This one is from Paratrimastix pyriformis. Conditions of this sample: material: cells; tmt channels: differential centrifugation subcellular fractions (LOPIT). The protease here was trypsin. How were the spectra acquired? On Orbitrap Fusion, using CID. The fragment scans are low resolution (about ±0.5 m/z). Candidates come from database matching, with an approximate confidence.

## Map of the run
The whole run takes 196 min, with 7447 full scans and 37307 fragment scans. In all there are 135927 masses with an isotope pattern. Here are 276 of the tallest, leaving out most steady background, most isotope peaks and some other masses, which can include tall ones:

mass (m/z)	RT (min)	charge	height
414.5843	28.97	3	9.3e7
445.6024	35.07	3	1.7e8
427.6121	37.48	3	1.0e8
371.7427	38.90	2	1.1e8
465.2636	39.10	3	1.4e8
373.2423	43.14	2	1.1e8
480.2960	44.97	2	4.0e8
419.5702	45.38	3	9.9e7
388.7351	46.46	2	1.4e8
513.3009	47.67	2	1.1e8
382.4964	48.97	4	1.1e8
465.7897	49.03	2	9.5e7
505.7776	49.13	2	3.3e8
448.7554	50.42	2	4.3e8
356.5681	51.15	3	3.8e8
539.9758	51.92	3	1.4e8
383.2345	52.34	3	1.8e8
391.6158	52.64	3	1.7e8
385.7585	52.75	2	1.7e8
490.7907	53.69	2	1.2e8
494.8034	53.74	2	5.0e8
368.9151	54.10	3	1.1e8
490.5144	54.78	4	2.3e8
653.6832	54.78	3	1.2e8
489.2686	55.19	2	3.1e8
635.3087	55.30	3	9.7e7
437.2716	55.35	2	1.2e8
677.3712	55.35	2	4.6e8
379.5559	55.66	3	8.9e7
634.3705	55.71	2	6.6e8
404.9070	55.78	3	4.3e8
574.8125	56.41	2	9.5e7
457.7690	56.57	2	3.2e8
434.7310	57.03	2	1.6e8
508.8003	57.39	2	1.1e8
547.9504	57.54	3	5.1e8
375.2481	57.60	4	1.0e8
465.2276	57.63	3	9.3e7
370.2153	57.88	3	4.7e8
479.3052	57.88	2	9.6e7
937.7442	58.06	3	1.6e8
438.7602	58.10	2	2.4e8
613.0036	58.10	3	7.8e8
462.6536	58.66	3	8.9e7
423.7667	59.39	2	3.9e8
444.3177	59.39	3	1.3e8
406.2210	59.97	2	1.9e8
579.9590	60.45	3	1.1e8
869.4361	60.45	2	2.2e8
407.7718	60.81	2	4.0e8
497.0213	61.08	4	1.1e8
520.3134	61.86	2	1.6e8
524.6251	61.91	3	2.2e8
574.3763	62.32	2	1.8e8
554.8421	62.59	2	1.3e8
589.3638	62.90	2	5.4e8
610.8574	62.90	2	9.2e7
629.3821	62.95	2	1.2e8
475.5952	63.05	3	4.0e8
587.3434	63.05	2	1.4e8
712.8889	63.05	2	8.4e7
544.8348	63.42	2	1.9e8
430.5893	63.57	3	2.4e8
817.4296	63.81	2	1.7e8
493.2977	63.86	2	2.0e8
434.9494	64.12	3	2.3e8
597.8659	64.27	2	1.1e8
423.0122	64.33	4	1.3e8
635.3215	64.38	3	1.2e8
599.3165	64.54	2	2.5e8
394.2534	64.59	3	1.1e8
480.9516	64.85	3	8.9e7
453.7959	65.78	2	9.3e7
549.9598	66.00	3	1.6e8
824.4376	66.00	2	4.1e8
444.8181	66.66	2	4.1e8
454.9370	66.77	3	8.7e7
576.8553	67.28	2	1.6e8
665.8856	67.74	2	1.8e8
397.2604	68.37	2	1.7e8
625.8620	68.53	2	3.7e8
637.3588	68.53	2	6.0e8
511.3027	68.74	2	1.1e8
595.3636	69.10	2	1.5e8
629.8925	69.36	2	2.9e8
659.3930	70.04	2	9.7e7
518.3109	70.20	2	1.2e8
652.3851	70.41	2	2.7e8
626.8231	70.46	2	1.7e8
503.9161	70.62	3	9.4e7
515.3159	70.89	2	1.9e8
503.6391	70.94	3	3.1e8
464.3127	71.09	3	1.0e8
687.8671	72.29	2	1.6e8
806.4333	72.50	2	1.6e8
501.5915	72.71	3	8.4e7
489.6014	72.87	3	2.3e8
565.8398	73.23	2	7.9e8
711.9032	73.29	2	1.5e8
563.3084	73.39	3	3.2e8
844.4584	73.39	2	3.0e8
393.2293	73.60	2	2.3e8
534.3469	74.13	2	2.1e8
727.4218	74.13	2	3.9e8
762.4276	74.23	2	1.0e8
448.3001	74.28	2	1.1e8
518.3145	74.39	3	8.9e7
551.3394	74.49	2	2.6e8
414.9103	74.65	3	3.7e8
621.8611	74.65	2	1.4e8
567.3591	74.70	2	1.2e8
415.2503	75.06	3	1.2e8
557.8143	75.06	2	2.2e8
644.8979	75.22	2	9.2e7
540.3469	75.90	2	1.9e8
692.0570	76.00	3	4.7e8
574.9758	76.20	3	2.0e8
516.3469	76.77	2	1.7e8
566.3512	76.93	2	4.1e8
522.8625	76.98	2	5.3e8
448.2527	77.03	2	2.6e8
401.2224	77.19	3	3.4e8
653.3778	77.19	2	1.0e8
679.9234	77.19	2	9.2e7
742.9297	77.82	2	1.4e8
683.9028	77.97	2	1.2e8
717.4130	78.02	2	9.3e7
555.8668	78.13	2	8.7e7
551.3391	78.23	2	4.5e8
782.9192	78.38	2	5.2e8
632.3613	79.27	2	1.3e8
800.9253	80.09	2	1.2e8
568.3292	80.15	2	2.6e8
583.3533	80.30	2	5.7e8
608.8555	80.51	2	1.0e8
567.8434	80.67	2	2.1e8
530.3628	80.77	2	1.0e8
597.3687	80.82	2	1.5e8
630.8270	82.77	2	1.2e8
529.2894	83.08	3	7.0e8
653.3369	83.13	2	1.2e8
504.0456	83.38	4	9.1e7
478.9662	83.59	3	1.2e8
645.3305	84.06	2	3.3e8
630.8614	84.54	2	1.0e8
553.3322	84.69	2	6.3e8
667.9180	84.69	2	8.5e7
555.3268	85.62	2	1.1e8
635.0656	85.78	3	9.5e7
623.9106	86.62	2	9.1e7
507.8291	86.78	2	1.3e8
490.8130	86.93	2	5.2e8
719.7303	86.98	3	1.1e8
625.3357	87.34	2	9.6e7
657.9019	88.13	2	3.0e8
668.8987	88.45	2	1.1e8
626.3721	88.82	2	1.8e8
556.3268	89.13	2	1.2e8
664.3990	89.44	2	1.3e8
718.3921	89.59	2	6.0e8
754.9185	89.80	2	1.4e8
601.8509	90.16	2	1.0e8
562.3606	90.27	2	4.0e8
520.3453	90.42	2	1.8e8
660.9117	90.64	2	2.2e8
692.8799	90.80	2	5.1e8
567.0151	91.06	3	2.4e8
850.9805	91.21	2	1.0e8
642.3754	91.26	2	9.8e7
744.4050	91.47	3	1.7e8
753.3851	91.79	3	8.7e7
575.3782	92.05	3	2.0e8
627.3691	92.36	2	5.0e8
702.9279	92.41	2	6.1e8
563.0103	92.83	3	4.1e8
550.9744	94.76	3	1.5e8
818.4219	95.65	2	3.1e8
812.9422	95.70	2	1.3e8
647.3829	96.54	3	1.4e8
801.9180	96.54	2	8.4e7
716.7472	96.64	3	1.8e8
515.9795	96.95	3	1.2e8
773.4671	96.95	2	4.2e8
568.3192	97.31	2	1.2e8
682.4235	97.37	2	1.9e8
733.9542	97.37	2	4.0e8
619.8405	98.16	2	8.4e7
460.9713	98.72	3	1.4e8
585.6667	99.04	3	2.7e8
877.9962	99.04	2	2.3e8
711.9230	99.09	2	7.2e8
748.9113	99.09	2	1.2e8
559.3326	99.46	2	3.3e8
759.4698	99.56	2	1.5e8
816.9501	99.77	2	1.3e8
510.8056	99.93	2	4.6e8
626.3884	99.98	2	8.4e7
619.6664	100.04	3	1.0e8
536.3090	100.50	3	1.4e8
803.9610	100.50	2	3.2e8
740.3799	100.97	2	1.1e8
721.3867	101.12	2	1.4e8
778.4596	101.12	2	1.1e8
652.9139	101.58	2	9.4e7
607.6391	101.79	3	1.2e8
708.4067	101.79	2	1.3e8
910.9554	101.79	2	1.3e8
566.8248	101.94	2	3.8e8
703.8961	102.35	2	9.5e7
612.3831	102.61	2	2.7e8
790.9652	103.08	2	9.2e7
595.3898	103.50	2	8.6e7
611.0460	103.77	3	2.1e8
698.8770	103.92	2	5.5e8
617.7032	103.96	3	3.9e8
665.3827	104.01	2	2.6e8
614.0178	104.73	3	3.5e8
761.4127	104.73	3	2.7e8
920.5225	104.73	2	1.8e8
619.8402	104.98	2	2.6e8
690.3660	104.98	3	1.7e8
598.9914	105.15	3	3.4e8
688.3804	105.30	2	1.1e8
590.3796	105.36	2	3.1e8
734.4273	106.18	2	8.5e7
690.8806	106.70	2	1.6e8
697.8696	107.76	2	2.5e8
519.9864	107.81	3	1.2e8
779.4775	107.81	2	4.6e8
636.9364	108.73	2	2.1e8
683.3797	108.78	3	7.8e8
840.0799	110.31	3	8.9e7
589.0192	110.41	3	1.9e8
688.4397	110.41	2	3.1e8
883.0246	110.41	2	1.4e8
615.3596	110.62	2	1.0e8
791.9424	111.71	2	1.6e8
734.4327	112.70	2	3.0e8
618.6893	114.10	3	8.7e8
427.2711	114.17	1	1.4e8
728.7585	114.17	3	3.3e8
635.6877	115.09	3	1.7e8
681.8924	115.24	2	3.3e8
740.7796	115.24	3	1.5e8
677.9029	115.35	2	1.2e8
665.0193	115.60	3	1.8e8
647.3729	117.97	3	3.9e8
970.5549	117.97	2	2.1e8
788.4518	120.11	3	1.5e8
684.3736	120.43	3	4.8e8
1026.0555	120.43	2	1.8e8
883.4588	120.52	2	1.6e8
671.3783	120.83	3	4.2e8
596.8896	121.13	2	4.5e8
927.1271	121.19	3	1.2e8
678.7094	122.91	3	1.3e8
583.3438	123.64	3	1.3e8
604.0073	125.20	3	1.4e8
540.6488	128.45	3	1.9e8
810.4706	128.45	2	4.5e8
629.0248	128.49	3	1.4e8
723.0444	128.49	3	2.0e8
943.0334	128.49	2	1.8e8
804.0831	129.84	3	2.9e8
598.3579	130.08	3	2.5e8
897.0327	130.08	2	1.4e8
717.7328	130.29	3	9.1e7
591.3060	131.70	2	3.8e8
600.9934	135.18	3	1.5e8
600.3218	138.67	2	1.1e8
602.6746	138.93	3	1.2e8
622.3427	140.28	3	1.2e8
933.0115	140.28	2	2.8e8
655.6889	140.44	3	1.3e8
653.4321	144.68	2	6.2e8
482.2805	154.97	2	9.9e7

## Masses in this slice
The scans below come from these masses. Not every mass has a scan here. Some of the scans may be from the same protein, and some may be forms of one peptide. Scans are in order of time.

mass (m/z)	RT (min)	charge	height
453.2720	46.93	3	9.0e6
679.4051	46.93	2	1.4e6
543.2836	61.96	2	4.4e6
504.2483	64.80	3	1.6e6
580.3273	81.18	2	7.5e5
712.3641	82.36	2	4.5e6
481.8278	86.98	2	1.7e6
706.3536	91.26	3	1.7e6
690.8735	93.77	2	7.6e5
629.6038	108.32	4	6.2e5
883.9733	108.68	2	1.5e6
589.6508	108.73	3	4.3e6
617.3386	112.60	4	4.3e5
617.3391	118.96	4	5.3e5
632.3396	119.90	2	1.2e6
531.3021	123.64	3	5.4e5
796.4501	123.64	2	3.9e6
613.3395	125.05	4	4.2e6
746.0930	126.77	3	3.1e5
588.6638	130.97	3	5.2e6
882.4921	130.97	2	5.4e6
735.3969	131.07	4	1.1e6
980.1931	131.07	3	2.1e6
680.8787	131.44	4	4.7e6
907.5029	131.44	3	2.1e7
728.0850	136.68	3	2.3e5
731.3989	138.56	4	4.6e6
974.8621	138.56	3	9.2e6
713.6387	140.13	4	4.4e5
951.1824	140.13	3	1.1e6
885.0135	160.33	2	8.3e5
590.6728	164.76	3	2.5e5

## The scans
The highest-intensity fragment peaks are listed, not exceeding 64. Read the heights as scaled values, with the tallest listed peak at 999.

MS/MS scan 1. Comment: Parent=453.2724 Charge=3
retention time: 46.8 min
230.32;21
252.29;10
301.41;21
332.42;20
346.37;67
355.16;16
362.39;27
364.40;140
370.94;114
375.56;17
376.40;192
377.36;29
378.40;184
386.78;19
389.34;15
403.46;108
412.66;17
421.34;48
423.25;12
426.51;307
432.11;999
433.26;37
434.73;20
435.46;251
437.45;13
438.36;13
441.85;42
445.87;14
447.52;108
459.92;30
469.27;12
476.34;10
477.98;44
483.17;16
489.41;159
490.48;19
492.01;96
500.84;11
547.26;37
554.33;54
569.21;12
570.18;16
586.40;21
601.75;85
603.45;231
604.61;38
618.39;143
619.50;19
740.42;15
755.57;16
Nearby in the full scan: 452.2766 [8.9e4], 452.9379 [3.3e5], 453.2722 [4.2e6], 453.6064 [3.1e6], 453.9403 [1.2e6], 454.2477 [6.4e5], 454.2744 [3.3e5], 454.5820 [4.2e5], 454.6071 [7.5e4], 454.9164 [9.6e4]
Shortlist:
#1 (+229.16)-VM(+15.99)AAHNIK(+229.16) | 99%
Identified fragments: y4²⁺ (370.94), y1 (376.40), y1 iso1 (377.36), b5²⁺ (378.40), b6-H2O²⁺ (426.51), b6²⁺ (435.46), y6²⁺ (441.85), parent-H2O³⁺ (447.52), y2 (489.41), y2 iso1 (490.48), b7²⁺ (492.01), b3 (547.26), y3-NH3 (586.40), y3 (603.45), y3 iso1 (604.61), b4 (618.39), b4 iso1 (619.50)

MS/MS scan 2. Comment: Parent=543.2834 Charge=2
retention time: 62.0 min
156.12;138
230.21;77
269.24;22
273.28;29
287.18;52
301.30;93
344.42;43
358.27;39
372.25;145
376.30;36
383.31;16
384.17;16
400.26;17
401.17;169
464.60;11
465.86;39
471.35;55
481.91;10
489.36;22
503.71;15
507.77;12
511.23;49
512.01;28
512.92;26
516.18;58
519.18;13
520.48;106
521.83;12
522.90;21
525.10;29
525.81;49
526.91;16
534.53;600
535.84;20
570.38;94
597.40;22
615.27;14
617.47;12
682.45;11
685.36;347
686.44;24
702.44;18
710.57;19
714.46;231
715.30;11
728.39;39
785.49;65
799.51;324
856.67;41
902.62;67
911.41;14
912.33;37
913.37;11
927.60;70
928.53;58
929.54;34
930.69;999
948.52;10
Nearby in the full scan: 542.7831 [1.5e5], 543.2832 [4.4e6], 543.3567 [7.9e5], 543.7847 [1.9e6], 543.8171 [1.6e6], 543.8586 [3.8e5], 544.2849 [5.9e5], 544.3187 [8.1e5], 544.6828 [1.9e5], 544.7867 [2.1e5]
Shortlist:
#1 (+229.16)-QLVDNMH | 99%
Identified fragments: y1 (156.12), y2 (287.18), b1 (358.27), y3 (401.17), b2 (471.35), y4 (516.18), parent-H2O²⁺ (534.53), b3 (570.38), y5-H2O (597.40), b4 (685.36), b4 iso1 (686.44), y6 (728.39), b5 (799.51), a6 (902.62), b6 (930.69)

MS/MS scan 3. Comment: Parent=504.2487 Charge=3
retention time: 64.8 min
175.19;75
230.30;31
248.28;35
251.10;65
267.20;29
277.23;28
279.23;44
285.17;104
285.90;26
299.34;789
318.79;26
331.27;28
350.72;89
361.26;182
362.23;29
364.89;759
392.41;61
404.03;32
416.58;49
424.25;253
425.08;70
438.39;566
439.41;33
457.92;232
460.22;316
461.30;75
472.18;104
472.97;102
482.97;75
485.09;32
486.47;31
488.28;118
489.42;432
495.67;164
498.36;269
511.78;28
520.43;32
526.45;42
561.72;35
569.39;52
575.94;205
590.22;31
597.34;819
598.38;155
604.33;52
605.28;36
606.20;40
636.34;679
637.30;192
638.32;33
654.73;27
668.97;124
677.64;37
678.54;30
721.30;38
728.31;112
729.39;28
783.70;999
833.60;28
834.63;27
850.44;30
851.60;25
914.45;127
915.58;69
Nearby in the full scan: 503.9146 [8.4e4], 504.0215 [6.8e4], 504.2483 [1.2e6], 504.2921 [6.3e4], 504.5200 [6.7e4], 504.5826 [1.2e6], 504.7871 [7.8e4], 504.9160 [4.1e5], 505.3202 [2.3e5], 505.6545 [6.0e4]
Shortlist:
#1 (+229.16)-TEHMFFQGER | 99%
Identified fragments: y1 (175.19), b3²⁺ (299.34), y5²⁺ (318.79), b1 (331.27), y3 (361.26), y3 iso1 (362.23), b4²⁺ (364.89), y6²⁺ (392.41), b5²⁺ (438.39), y7²⁺ (457.92), b2 (460.22), b2 iso1 (461.30), y4-NH3 (472.18), y4 (489.42), parent-H2O³⁺ (498.36), b6²⁺ (511.78), y8²⁺ (526.45), a3 (569.39), b7²⁺ (575.94), b3 (597.34), b3 iso1 (598.38), b8²⁺ (604.33), y5 (636.34), y5 iso1 (637.30), b9²⁺ (668.97), b4 (728.31), b4 iso1 (729.39), y6 (783.70), y7 (914.45), y7 iso1 (915.58)

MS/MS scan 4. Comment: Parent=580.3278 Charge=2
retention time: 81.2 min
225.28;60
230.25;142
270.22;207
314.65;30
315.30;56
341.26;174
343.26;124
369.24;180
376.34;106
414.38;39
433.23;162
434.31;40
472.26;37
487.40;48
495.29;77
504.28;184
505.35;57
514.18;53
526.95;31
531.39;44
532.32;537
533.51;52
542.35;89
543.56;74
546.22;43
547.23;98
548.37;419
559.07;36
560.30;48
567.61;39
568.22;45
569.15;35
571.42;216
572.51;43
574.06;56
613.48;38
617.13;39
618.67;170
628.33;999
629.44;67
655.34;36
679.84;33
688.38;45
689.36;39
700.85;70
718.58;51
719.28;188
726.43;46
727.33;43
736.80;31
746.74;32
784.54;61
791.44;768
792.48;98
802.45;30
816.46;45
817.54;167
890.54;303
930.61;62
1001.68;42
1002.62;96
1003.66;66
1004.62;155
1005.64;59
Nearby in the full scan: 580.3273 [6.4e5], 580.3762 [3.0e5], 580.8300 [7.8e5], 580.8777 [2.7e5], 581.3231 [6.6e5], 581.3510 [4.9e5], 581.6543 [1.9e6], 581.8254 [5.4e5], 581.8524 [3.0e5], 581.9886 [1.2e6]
Shortlist:
#1 LGVVYPEINR | 99%
Identified fragments: b3 (270.22), y5²⁺ (314.65), a4 (341.26), b4 (369.24), y8²⁺ (495.29), y4 (531.39), b5 (532.32), b5 iso1 (533.51), parent-H2O²⁺ (571.42), y5 (628.33), y6 (791.44), y6 iso1 (792.48), y7 (890.54)

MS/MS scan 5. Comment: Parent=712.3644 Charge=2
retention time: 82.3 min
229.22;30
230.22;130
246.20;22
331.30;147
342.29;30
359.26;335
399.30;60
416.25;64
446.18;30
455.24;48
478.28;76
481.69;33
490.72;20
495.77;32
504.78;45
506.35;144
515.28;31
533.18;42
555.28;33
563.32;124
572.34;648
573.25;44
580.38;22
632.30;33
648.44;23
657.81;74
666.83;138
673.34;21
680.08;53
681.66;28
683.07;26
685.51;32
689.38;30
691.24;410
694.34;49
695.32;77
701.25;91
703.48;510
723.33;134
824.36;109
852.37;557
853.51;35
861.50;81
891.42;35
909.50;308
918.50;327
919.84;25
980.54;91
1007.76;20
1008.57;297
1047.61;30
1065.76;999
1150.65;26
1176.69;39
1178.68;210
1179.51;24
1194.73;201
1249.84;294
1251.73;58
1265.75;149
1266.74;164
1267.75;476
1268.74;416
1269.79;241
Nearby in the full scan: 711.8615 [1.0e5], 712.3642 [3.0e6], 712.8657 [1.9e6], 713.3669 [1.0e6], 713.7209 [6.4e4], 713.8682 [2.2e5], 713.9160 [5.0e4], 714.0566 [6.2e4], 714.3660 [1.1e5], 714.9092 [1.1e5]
Shortlist:
#1 (+229.16)-EFGC(+57.02)EGVGLAR | 99%
Identified fragments: y2-NH3 (229.22), y2 (246.20), a1 (331.30), y3 or b1 (359.26), y4-NH3 (399.30), y4 (416.25), a2 (478.28), b2 (506.35), y5 (515.28), y6-NH3 (555.28), b3 (563.32), y6 (572.34), y6 iso1 (573.25), a4 (695.32), y7 (701.25), parent-H2O²⁺ (703.48), b4 (723.33), a5 (824.36), b5 (852.37), b5 iso1 (853.51), y8 (861.50), b6-H2O (891.42), b6 (909.50), y9 (918.50), a7 (980.54), b7 (1008.57), y10 (1065.76), a9 (1150.65), b9 (1178.68), b9 iso1 (1179.51), b10 (1249.84)

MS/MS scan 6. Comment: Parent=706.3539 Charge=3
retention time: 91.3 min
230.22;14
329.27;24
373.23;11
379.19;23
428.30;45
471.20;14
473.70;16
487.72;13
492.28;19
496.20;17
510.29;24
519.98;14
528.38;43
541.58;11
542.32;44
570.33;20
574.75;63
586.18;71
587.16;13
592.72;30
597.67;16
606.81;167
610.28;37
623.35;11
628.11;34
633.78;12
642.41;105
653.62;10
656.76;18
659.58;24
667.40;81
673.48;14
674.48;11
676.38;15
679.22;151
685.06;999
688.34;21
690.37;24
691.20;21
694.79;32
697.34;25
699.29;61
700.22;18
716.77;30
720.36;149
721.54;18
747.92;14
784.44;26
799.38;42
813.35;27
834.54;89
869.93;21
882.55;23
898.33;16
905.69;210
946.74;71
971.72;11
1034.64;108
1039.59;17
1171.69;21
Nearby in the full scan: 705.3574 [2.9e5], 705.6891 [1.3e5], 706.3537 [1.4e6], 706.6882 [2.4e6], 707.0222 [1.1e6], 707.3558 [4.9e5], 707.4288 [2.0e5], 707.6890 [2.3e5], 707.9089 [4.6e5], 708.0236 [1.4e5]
Shortlist:
#1 (+229.16)-QLVDNM(+15.99)HEANPMLGFR | 99%
Identified fragments: y3 (379.19), b8²⁺ (606.81), b9²⁺ (642.41), b4-H2O (667.40), y6 (720.36), y6 iso1 (721.54), b5 (799.38), b12²⁺ (813.35), y7 (834.54), b13²⁺ (869.93), y8 (905.69), b6 (946.74), y9 (1034.64), y10 (1171.69)

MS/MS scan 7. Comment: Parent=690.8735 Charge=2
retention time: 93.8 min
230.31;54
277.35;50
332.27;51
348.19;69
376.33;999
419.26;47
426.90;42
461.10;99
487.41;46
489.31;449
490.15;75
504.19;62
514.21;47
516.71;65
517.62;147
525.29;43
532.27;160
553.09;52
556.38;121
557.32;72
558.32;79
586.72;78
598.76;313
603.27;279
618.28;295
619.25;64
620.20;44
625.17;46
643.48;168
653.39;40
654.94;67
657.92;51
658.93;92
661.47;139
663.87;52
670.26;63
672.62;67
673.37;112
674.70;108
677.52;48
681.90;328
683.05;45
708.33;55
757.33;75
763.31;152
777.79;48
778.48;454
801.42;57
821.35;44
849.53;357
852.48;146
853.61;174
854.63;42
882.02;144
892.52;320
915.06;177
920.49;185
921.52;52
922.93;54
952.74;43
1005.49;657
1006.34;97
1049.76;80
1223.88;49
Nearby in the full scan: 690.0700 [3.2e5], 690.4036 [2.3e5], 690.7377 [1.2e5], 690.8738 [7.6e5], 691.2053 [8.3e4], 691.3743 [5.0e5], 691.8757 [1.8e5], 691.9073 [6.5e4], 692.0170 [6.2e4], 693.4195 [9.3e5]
Shortlist:
#1 AIFEAAC(+57.02)ELK(+229.16) | 99%
Identified fragments: b3 (332.27), y1 (376.33), b4 (461.10), y2 (489.31), y2 iso1 (490.15), b5-H2O (514.21), y7²⁺ (525.29), b5 (532.27), y8²⁺ (598.76), b6 (603.27), y3 (618.28), y3 iso1 (619.25), parent-H2O²⁺ (681.90), b7 (763.31), y4 (778.48), y5 (849.53), b8 (892.52), y6 (920.49), y6 iso1 (921.52), b9 (1005.49), b9 iso1 (1006.34)

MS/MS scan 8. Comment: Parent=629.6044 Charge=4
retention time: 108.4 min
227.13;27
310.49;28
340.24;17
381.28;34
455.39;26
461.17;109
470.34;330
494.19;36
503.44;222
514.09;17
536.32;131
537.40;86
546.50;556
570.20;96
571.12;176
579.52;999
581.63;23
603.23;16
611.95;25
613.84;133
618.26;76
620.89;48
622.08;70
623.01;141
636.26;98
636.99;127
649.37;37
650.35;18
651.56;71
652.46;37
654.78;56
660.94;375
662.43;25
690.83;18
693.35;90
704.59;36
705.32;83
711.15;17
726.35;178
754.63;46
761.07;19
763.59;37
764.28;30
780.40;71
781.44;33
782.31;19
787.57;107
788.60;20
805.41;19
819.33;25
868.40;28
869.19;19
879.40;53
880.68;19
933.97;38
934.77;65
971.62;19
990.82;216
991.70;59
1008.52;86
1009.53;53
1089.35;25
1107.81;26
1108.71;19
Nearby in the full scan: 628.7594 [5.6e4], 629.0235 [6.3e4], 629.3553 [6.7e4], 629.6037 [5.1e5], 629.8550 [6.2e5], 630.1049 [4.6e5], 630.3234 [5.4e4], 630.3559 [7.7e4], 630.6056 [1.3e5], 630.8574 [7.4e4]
Shortlist:
#1 (+229.16)-AEK(+229.16)PAANMHVEVMIPVLAH | 99%
Identified fragments: y2 (227.13), b9³⁺ (470.34), b10³⁺ (503.44), y5 (536.32), b11³⁺ (546.50), b7²⁺ or y16-H2O³⁺ (571.12), b12³⁺ (579.52), y11-H2O²⁺ (613.84), y11²⁺ (623.01), b8²⁺ (636.26), y6 (649.37), y6 iso1 (650.35), b14³⁺ (660.94), b15³⁺ (693.35), b9²⁺ (705.32), b16³⁺ (726.35), b10²⁺ (754.63), y7 (780.40), y7 iso1 (781.44), b3 (787.57), b3 iso1 (788.60), b12²⁺ (868.40), y8 (879.40), b13²⁺ (933.97), b14²⁺ (990.82), y9 (1008.52)

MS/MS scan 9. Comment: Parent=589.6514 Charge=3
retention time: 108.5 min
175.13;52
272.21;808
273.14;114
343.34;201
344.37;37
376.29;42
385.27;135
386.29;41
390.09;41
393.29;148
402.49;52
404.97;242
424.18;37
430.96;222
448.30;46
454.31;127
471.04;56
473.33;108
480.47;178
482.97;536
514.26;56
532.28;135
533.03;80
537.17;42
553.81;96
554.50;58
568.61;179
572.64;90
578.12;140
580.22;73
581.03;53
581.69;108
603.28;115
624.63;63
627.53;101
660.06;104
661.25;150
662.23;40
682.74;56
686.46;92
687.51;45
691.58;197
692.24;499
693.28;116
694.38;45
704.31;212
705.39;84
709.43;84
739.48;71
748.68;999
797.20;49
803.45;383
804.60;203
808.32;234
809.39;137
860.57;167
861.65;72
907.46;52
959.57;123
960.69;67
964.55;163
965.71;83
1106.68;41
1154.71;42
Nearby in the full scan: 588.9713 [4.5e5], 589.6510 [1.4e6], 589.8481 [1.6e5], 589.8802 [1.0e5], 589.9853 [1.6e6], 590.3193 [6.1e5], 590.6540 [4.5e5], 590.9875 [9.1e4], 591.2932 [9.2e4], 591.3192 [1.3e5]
Shortlist:
#1 (+229.16)-IPYTVGVM(+15.99)M(+15.99)ELPR | 99%
Identified fragments: y1 (175.13), y2 (272.21), b1 (343.34), y3 (385.27), y3 iso1 (386.29), y6²⁺ (404.97), b6²⁺ (430.96), y7²⁺ (454.31), b7²⁺ (480.47), y8²⁺ (482.97), y4 (514.26), y9²⁺ (532.28), b8²⁺ (553.81), b3 (603.28), b9²⁺ (627.53), y5 (661.25), y5 iso1 (662.23), b4-H2O (686.46), b4-H2O iso1 (687.51), b10²⁺ (692.24), b11-H2O²⁺ (739.48), b11²⁺ (748.68), b12²⁺ (797.20), b5 (803.45), b5 iso1 (804.60), y6 (808.32), y6 iso1 (809.39), b6 (860.57), b6 iso1 (861.65), y7 (907.46), b7 (959.57), b7 iso1 (960.69), y8 (964.55), y8 iso1 (965.71), b8 (1106.68)

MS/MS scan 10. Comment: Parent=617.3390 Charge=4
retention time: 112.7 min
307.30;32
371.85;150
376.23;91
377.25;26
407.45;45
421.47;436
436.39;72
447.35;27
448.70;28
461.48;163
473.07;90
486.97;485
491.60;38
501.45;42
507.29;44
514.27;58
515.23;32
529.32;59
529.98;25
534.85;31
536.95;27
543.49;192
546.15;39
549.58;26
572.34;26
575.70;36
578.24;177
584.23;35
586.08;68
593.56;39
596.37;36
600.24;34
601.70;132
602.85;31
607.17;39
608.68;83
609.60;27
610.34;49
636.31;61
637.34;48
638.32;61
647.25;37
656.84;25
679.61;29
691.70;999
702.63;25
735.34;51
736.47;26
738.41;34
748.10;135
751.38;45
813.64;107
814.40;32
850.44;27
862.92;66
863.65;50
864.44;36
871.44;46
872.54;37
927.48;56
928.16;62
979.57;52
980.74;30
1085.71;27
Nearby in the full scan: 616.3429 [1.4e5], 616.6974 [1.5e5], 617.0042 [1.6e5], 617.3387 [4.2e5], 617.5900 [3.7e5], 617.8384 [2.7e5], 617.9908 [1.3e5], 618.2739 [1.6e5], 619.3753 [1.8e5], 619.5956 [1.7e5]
Shortlist:
#1 (+229.16)-M(+15.99)HVEVMIPVLAHEVEMK(+229.16) | 99%
Identified fragments: b4²⁺ (371.85), y1 (376.23), b5²⁺ (421.47), y10³⁺ (461.48), b6²⁺ (486.97), y2 (507.29), b2 (514.27), b7²⁺ (543.49), b13³⁺ (578.24), y3 (636.31), y10²⁺ (691.70), y4 (735.34), y4 iso1 (736.47), y11²⁺ (748.10), y12²⁺ (813.64), y13²⁺ (862.92), y14²⁺ (927.48)

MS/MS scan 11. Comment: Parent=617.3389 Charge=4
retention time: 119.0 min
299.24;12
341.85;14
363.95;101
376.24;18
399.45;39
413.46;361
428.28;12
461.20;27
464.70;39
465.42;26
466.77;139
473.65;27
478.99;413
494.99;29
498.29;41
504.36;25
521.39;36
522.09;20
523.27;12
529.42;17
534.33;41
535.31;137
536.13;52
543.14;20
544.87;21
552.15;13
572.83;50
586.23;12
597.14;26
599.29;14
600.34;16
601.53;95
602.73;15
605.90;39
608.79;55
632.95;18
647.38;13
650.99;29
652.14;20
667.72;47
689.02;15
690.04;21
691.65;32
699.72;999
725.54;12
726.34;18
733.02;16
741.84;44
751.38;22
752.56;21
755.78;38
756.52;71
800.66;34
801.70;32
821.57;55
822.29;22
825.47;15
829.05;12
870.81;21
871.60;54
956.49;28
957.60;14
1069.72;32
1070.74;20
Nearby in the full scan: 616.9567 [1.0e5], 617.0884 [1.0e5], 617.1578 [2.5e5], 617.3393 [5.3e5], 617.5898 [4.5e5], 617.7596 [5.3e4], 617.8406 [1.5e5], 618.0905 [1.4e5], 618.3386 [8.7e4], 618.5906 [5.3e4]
Shortlist:
#1 (+229.16)-MHVEVMIPVLAHEVEM(+15.99)K(+229.16) | 99%
Identified fragments: b4²⁺ (363.95), b5²⁺ (413.46), y10³⁺ (466.77), b6²⁺ (478.99), b2 (498.29), b7²⁺ (535.31), y7²⁺ (544.87), y8²⁺ (601.53), y9²⁺ (650.99), b10²⁺ (690.04), y10²⁺ (699.72), y4 (751.38), y12²⁺ (821.57), b6 (956.49), b6 iso1 (957.60), b7 (1069.72), b7 iso1 (1070.74)

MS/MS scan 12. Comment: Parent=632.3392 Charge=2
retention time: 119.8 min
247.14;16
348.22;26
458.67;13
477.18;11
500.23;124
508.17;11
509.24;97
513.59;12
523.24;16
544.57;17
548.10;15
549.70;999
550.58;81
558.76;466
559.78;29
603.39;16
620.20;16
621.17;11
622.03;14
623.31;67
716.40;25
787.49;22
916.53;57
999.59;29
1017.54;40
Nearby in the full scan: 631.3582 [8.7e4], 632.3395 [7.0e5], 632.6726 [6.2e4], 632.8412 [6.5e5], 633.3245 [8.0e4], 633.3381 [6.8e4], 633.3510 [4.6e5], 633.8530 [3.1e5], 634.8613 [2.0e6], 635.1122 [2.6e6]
Shortlist:
#1 (+229.16)-EMIIAETVE | 90%
Identified fragments: y2 (247.14), y3 (348.22), b3 (603.39), parent-H2O²⁺ (623.31), b4 (716.40), b5 (787.49), b6 (916.53), b7-H2O (999.59), b7 (1017.54)

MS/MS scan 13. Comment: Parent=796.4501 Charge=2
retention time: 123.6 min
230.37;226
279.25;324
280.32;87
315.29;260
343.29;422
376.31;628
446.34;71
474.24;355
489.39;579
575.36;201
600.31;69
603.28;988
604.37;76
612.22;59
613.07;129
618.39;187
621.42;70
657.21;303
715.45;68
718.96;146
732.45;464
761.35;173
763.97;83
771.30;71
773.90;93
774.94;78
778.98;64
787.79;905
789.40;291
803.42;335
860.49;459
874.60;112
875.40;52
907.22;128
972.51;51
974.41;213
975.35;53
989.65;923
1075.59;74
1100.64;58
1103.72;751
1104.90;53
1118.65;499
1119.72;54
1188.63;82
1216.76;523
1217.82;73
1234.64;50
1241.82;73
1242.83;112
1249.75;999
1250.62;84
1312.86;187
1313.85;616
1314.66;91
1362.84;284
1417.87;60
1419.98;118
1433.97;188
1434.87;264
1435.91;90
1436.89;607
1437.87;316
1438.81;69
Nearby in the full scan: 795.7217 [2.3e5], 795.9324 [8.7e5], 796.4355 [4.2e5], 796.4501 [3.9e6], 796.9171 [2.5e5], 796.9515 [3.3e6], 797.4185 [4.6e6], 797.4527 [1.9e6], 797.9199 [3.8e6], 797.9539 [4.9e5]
Shortlist:
#1 (+229.16)-IMEWANEIK(+229.16) | 99%
Identified fragments: a1 (315.29), b1 (343.29), y1 (376.31), a2 (446.34), b2 (474.24), y2 (489.39), a3 (575.36), y3-H2O (600.31), b3 (603.28), b3 iso1 (604.37), y3 (618.39), y4-NH3 (715.45), y4 (732.45), a4 (761.35), b4-H2O (771.30), parent-H2O²⁺ (787.79), b4 (789.40), y5 (803.42), b5 (860.49), y6-NH3 (972.51), b6 (974.41), b6 iso1 (975.35), y6 (989.65), a7 (1075.59), y7-H2O (1100.64), b7 (1103.72), b7 iso1 (1104.90), y7 (1118.65), y7 iso1 (1119.72), a8 (1188.63), b8 (1216.76), b8 iso1 (1217.82), y8 (1249.75), y8 iso1 (1250.62)

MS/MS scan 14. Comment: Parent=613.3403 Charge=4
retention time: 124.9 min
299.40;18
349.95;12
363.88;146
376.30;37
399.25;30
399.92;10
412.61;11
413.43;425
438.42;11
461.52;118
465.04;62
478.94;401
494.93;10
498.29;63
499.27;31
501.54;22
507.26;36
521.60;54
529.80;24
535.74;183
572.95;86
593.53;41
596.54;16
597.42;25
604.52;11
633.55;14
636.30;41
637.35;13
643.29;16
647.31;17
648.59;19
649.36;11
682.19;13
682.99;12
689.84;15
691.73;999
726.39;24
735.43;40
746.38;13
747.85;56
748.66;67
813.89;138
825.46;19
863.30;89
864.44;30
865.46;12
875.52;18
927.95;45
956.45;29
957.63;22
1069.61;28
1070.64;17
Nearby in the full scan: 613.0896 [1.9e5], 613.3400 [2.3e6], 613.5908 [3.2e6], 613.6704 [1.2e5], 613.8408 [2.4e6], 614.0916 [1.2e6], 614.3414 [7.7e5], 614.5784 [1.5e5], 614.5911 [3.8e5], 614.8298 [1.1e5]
Compared with scan 11, this peptide measures about 15.99 Da lighter. Shared peaks include scan 11's b2, b4²⁺, b5²⁺, b6, b6²⁺, b7 and b7²⁺. Shifted by that mass, divided by the ion's charge: scan 11's y4 to 735.43, y8²⁺ to 593.53, y10²⁺ to 691.73, y10³⁺ to 461.52, y12²⁺ to 813.89.
Shortlist:
#1 (+229.16)-MHVEVMIPVLAHEVEMK(+229.16) | 99%
Identified fragments: b4²⁺ (363.88), y1 (376.30), b5²⁺ (413.43), y10³⁺ (461.52), b6²⁺ (478.94), b2 (498.29), y2 (507.26), b7²⁺ (535.74), b13³⁺ (572.95), y8²⁺ (593.53), b3 (597.42), y3 (636.30), y3 iso1 (637.35), y10²⁺ (691.73), b4 (726.39), y4 (735.43), y11²⁺ (747.85), y12²⁺ (813.89), y13²⁺ (863.30), y14²⁺ (927.95), b6 (956.45), b6 iso1 (957.63), b7 (1069.61), b7 iso1 (1070.64)

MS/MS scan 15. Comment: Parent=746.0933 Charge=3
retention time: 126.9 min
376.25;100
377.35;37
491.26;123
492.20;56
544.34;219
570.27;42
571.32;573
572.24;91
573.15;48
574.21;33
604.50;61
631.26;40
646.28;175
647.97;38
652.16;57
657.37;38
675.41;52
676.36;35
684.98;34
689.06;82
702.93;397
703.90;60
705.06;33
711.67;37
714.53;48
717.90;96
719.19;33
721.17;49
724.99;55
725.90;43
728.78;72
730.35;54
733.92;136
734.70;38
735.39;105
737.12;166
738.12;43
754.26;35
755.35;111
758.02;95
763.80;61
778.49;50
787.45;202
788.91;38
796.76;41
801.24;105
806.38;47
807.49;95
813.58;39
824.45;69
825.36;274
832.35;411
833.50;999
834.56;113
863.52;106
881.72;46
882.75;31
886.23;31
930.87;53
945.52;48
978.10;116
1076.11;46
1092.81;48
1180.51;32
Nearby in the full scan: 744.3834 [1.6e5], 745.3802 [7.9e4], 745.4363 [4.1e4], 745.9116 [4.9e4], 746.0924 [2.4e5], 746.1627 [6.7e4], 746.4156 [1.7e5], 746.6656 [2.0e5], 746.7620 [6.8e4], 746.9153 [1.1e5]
Shortlist:
#1 (+229.16)-LLDPPLHEFLPTEEK(+229.16) | 90%
Identified fragments: y1 (376.25), y10³⁺ (491.26), b3 (571.32), b3 iso1 (572.24), b9²⁺ (646.28), b10²⁺ (702.93), y4 (735.39), y5 (832.35), y12²⁺ (833.50), y6 (945.52)

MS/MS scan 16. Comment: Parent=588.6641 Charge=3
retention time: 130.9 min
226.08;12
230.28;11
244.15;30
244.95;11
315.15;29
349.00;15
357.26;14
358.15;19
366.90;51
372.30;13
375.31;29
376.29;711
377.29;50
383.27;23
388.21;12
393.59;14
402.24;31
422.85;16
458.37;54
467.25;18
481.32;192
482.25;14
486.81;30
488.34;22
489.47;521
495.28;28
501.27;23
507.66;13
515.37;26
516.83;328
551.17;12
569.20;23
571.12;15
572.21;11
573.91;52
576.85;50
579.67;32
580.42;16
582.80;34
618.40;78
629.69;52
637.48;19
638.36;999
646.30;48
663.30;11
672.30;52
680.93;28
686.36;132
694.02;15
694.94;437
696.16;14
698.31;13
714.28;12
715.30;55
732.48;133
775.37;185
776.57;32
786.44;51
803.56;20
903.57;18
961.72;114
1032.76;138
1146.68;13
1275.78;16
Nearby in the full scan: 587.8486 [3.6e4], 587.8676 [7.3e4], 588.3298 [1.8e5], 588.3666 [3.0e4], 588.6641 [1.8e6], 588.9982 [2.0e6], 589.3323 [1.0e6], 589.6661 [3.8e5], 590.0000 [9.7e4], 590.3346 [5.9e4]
Relative to scan 13, this peptide measures about 172.08 Da heavier. Shared peaks include scan 13's y1, y2, y3, y4 and y5. Moved by the same mass: scan 13's b1 to 515.37 (b3 here), b2 to 646.30 (b4 here), b3 to 775.37 (b5 here), b4 to 961.72 (b6 here), b5 to 1032.76 (b7 here).
Shortlist:
#1 (+229.16)-ATIMEWANEIK(+229.16) | 99%
Identified fragments: y4²⁺ (366.90), y1 (376.29), y1 iso1 (377.29), b6²⁺ (481.32), y2 (489.47), y6²⁺ (495.28), b3 (515.37), b7²⁺ (516.83), b8²⁺ (573.91), parent-H2O³⁺ (582.80), y3 (618.40), b9²⁺ (638.36), b4 (646.30), b10²⁺ (694.94), y4 (732.48), b5 (775.37), y5-NH3 (786.44), y5 (803.56), b6 (961.72), b7 (1032.76)

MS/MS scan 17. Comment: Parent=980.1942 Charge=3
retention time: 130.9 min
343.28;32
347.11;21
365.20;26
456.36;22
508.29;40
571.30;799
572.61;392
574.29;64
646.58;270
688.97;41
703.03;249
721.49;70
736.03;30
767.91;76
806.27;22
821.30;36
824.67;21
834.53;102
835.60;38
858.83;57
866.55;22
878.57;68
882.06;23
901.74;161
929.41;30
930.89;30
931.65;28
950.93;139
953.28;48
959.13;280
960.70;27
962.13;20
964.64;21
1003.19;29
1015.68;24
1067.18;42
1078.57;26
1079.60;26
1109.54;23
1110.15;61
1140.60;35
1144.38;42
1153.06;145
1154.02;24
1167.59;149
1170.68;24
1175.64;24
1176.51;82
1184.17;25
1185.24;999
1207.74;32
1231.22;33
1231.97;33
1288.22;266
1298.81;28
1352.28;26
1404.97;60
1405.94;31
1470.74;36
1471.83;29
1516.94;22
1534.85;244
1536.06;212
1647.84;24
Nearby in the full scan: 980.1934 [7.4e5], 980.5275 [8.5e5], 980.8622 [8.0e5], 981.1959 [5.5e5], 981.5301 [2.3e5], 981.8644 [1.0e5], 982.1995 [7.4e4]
Against scan 15, this peptide measures about 702.30 Da heavier. The peaks in common include scan 15's b3, b9²⁺ and b10²⁺. Shifted by that mass: scan 15's y1 to 1078.57 (y7 here), y5 to 1534.85 (y11 here), y6 to 1647.84 (y12 here).
Shortlist:
#1 (+229.16)-LLDPPLHEFLPTEEK(+229.16)DQIQM(+15.99)A | 99%
Identified fragments: b1 (343.28), y3-H2O (347.11), y3 (365.20), b2 (456.36), b3 (571.30), b8²⁺ (572.61), b9²⁺ (646.58), b10²⁺ (703.03), y6 (721.49), y11²⁺ (767.91), y12²⁺ (824.67), b6 (878.57), b19³⁺ (901.74), b20³⁺ (950.93), b7 (1015.68), y7 (1078.57), b16²⁺ (1167.59), y18-NH3²⁺ (1176.51), y8 (1207.74), b17²⁺ (1231.22), y20²⁺ (1298.81), b10 (1404.97), b10 iso1 (1405.94), y11 (1534.85), y12 (1647.84)

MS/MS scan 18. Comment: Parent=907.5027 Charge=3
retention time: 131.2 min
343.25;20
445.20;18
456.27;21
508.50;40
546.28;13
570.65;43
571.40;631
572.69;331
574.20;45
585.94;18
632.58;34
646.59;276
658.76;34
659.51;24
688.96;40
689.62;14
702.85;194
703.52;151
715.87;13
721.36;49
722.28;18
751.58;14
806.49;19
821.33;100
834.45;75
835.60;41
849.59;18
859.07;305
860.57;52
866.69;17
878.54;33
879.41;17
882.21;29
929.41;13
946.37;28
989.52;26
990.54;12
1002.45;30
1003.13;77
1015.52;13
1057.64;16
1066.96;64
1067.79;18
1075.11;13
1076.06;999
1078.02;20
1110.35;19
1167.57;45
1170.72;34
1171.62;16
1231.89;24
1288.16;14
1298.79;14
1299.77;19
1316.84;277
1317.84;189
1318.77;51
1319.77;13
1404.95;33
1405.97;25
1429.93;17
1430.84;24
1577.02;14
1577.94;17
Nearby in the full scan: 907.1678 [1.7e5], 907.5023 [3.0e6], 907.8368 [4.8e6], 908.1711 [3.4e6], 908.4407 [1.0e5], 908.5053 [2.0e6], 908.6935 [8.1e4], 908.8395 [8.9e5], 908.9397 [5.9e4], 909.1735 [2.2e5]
Relative to scan 15, this peptide measures about 484.23 Da heavier. Shared peaks include that scan's b3, b9²⁺ and b10²⁺. Moved by the same mass, divided by the ion's charge: that scan's y5 to 1316.84 (y9 here), y12²⁺ to 1076.06 (y16²⁺ here).
Shortlist:
#1 (+229.16)-LLDPPLHEFLPTEEK(+229.16)DQIQ | 99%
Identified fragments: b1 (343.25), b2 (456.27), b7²⁺ (508.50), b3 (571.40), b8²⁺ (572.69), b9²⁺ (646.59), y9²⁺ (658.76), b10²⁺ (702.85), b17³⁺ (821.33), b18³⁺ (859.07), b6 (878.54), b6 iso1 (879.41), y6 (989.52), y6 iso1 (990.54), y16²⁺ (1076.06), b16²⁺ (1167.57), y9 (1316.84), y9 iso1 (1317.84), b10 (1404.95), b10 iso1 (1405.97)

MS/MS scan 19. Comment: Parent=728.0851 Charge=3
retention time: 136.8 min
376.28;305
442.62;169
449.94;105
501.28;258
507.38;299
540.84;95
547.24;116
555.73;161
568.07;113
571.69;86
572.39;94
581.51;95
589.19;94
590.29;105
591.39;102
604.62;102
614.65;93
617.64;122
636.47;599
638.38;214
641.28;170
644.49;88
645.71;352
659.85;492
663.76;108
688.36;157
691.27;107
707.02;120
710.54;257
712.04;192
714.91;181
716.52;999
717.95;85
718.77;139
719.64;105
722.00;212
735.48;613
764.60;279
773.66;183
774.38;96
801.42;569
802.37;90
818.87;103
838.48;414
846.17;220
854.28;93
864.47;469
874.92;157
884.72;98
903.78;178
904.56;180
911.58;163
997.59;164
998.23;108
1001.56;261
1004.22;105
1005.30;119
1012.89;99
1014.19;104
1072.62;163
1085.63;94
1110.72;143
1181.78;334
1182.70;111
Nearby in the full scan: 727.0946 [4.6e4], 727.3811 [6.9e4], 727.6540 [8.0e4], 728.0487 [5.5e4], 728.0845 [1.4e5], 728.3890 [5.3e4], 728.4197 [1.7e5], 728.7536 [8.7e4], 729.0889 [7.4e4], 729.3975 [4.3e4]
Compared with scan 14, the neutral mass is about 268.10 Da lighter. Shared peaks include scan 14's y1, y2, y3 and y4. Moved by the same mass: scan 14's b6 to 688.36 (b4 here), b7 to 801.42 (b5 here).
Shortlist:
#1 (+229.16)-VEVMIPVLAHEVEMK(+229.16) | 99%
Identified fragments: y1 (376.28), y6²⁺ (501.28), y2 (507.38), y3 (636.47), b10²⁺ (659.85), b4 (688.36), y4 (735.48), b5 (801.42), b5 iso1 (802.37), b13²⁺ (838.48), y5 (864.47), b7 (997.59), y6 (1001.56), y7 (1072.62), b8 (1110.72), b9 (1181.78), b9 iso1 (1182.70)

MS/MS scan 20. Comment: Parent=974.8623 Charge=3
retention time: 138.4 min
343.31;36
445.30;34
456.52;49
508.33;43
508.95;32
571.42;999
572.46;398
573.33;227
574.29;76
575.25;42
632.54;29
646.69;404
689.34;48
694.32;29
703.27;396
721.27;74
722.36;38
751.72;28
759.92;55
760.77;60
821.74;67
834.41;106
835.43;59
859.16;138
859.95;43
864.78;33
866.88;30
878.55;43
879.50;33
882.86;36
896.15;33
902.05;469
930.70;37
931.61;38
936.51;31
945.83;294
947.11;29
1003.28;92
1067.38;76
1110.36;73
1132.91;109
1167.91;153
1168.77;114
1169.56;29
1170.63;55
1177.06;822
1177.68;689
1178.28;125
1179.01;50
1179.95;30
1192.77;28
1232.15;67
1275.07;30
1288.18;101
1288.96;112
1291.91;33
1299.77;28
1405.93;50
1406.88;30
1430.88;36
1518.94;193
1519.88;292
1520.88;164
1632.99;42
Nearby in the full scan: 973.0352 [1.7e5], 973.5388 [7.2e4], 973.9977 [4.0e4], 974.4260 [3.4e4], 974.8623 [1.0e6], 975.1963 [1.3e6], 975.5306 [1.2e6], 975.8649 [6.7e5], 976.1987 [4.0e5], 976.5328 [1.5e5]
Compared with scan 17, the neutral mass is about 16.00 Da lighter. Shared peaks include scan 17's b1, b2, b3, b6, b9²⁺ and b10²⁺. Shifted by that mass, divided by the ion's charge: scan 17's y11 to 1518.94, y11²⁺ to 759.92.
Shortlist:
#1 (+229.16)-LLDPPLHEFLPTEEK(+229.16)DQIQMA | 99%
Identified fragments: b1 (343.31), y4-NH3 (445.30), b2 (456.52), b7²⁺ (508.33), b3 (571.42), b3 iso1 (572.46), b9²⁺ (646.69), b10²⁺ (703.27), y11²⁺ (759.92), b18³⁺ (859.16), b6 (878.55), y18²⁺ (1177.06), b18²⁺ (1288.18), b9 (1291.91), y11 (1518.94)

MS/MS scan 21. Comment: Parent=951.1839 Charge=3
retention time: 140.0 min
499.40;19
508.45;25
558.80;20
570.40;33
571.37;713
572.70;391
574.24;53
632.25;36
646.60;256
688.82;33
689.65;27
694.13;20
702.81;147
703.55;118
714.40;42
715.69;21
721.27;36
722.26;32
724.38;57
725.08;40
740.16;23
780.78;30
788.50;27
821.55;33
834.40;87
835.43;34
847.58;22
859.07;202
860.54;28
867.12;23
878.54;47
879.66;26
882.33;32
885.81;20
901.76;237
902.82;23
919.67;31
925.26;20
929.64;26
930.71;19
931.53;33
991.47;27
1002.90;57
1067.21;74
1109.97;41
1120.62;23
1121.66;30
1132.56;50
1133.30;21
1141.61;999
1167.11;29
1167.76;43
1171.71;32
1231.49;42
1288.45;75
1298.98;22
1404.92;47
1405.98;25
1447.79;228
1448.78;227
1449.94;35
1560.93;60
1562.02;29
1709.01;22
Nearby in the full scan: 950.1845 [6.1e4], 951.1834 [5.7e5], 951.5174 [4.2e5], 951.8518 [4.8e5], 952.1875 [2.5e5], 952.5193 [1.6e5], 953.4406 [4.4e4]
Relative to scan 20, this peptide measures about 71.04 Da lighter. Shared peaks include that scan's b3, b6, b7²⁺, b9²⁺, b10²⁺ and b18³⁺. Shifted by that mass, divided by the ion's charge: that scan's y11 to 1447.79 (y10 here), y11²⁺ to 724.38 (y10²⁺ here).
Shortlist:
#1 (+229.16)-LLDPPLHEFLPTEEK(+229.16)DQIQM | 99%
Identified fragments: b7²⁺ (508.45), b3 (571.37), b8²⁺ (572.70), b9²⁺ (646.60), b10²⁺ (702.81), y10²⁺ (724.38), b18³⁺ (859.07), b6-H2O (860.54), b6 (878.54), b6 iso1 (879.66), b19³⁺ (901.76), y6 (991.47), b15²⁺ (1109.97), y7 (1120.62), b16²⁺ (1167.11), b10 (1404.92), b10 iso1 (1405.98), y10 (1447.79), y10 iso1 (1448.78), y11 (1560.93), y11 iso1 (1562.02)

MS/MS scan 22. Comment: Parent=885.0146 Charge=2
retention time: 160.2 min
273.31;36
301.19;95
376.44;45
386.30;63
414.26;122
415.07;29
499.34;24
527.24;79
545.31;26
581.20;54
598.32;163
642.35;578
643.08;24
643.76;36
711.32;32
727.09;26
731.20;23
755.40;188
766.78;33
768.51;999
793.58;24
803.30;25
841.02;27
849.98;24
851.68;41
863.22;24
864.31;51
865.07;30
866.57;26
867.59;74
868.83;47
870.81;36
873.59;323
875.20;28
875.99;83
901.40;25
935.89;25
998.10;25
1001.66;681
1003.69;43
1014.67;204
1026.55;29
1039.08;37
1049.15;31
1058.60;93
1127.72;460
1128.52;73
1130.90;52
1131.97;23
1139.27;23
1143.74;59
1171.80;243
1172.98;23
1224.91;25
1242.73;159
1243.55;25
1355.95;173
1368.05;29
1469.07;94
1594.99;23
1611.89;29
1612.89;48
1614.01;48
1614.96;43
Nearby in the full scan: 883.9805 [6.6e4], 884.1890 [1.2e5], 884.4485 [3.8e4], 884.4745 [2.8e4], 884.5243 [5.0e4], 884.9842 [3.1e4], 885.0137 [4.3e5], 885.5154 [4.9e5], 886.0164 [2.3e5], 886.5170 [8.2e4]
Shortlist:
#1 (+229.16)-ALLDIMDGLPVNIR | 50%
#2 (+229.16)-AILDIMDGLPVNIR | 50%
The I/L forms fit the peaks equally well.
Identified fragments, taking the likeliest candidate: a1 (273.31), b1 (301.19), a2 (386.30), b2 (414.26), b2 iso1 (415.07), a3 (499.34), b3 (527.24), y5 (598.32), b4 (642.35), y6 (711.32), b5 (755.40), y7 (768.51), y8-NH3 (866.57), parent-H2O²⁺ (875.99), b7 (1001.66), y9 (1014.67), b8 (1058.60), y10 (1127.72), y10 iso1 (1128.52), a9 (1143.74), b9 (1171.80), b9 iso1 (1172.98), y11 (1242.73), y11 iso1 (1243.55), y12 (1355.95), y13 (1469.07), b13 (1594.99)

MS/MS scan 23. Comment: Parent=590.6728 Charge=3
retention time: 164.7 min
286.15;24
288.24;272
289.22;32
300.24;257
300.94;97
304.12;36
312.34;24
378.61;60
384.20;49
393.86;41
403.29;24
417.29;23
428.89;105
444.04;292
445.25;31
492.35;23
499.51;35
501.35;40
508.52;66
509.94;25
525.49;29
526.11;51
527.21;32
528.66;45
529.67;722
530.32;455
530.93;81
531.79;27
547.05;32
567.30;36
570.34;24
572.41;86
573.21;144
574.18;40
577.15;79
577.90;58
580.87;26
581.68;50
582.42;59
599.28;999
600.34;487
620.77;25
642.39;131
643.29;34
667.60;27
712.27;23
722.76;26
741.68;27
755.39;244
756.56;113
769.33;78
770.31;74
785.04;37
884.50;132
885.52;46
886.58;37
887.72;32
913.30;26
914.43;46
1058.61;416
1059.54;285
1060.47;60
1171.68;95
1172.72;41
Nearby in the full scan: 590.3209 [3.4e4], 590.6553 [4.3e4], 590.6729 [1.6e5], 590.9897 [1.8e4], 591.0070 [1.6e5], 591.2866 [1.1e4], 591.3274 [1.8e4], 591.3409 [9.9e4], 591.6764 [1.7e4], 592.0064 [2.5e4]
Shortlist:
#1 (+229.16)-ALLDIMDGLPVN(+0.98)IR | 50%
#2 (+229.16)-AILDIMDGLPVN(+0.98)IR | 50%
The I/L forms fit the peaks equally well.
Identified fragments, taking the likeliest candidate: y2 (288.24), y5²⁺ (300.24), y3 (403.29), b6²⁺ (444.04), b7²⁺ (501.35), b8²⁺ (529.67), y5 (599.28), y5 iso1 (600.34), b4 (642.39), b4 iso1 (643.29), b5 (755.39), b5 iso1 (756.56), y7 (769.33), y8 (884.50), y8 iso1 (885.52), b8 (1058.61), b8 iso1 (1059.54), b9 (1171.68), b9 iso1 (1172.72)

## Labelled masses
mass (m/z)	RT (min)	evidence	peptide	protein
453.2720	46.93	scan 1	(+229.16)-VM(+15.99)AAHNIK(+229.16)	PPDK
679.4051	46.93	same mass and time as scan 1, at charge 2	(+229.16)-VM(+15.99)AAHNIK(+229.16)	PPDK
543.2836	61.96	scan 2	(+229.16)-QLVDNMH	PPDK
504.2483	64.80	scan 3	(+229.16)-TEHMFFQGER	PPDK
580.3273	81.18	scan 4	LGVVYPEINR	PPDK
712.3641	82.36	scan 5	(+229.16)-EFGC(+57.02)EGVGLAR	PPDK
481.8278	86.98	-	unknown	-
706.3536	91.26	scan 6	(+229.16)-QLVDNM(+15.99)HEANPMLGFR	PPDK
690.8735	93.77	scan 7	AIFEAAC(+57.02)ELK(+229.16)	PPDK
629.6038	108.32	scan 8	(+229.16)-AEK(+229.16)PAANMHVEVMIPVLAH	PPDK
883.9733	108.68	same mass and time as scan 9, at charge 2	(+229.16)-IPYTVGVM(+15.99)M(+15.99)ELPR	PPDK
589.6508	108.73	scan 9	(+229.16)-IPYTVGVM(+15.99)M(+15.99)ELPR	PPDK
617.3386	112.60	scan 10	(+229.16)-M(+15.99)HVEVMIPVLAHEVEMK(+229.16)	PPDK
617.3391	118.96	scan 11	(+229.16)-MHVEVMIPVLAHEVEM(+15.99)K(+229.16)	PPDK
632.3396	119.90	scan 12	(+229.16)-EMIIAETVE	PPDK
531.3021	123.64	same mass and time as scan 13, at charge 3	(+229.16)-IMEWANEIK(+229.16)	PPDK
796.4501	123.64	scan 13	(+229.16)-IMEWANEIK(+229.16)	PPDK
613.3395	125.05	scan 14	(+229.16)-MHVEVMIPVLAHEVEMK(+229.16)	PPDK
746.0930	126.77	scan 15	(+229.16)-LLDPPLHEFLPTEEK(+229.16)	PPDK
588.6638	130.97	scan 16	(+229.16)-ATIMEWANEIK(+229.16)	PPDK
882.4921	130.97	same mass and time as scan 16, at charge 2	(+229.16)-ATIMEWANEIK(+229.16)	PPDK
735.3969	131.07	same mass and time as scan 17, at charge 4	(+229.16)-LLDPPLHEFLPTEEK(+229.16)DQIQM(+15.99)A	PPDK
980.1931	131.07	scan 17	(+229.16)-LLDPPLHEFLPTEEK(+229.16)DQIQM(+15.99)A	PPDK
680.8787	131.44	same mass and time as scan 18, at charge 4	(+229.16)-LLDPPLHEFLPTEEK(+229.16)DQIQ	PPDK
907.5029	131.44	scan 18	(+229.16)-LLDPPLHEFLPTEEK(+229.16)DQIQ	PPDK
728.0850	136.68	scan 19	(+229.16)-VEVMIPVLAHEVEMK(+229.16)	PPDK
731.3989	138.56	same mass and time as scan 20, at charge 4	(+229.16)-LLDPPLHEFLPTEEK(+229.16)DQIQMA	PPDK
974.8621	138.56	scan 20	(+229.16)-LLDPPLHEFLPTEEK(+229.16)DQIQMA	PPDK
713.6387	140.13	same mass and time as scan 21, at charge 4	(+229.16)-LLDPPLHEFLPTEEK(+229.16)DQIQM	PPDK
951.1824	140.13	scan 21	(+229.16)-LLDPPLHEFLPTEEK(+229.16)DQIQM	PPDK
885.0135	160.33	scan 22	(+229.16)-ALLDIMDGLPVNIR (I or L uncertain)	PPDK
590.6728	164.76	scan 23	(+229.16)-ALLDIMDGLPVN(+0.98)IR (I or L uncertain)	PPDK

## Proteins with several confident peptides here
- Scans 1, 2, 3, 4, 5, 6, 7, 8, 9, 10, 11, 12, 13, 14, 15, 16, 17, 18, 19, 20, 21, 22 and 23: 19 peptides of Pyruvate, phosphate dikinase (PPDK, A0SNX6). These scans cover residues 517-527, 546-566, 572-580, 599-633, 645-660, 664-673, 678-711 and 724-744 of its 878 residues.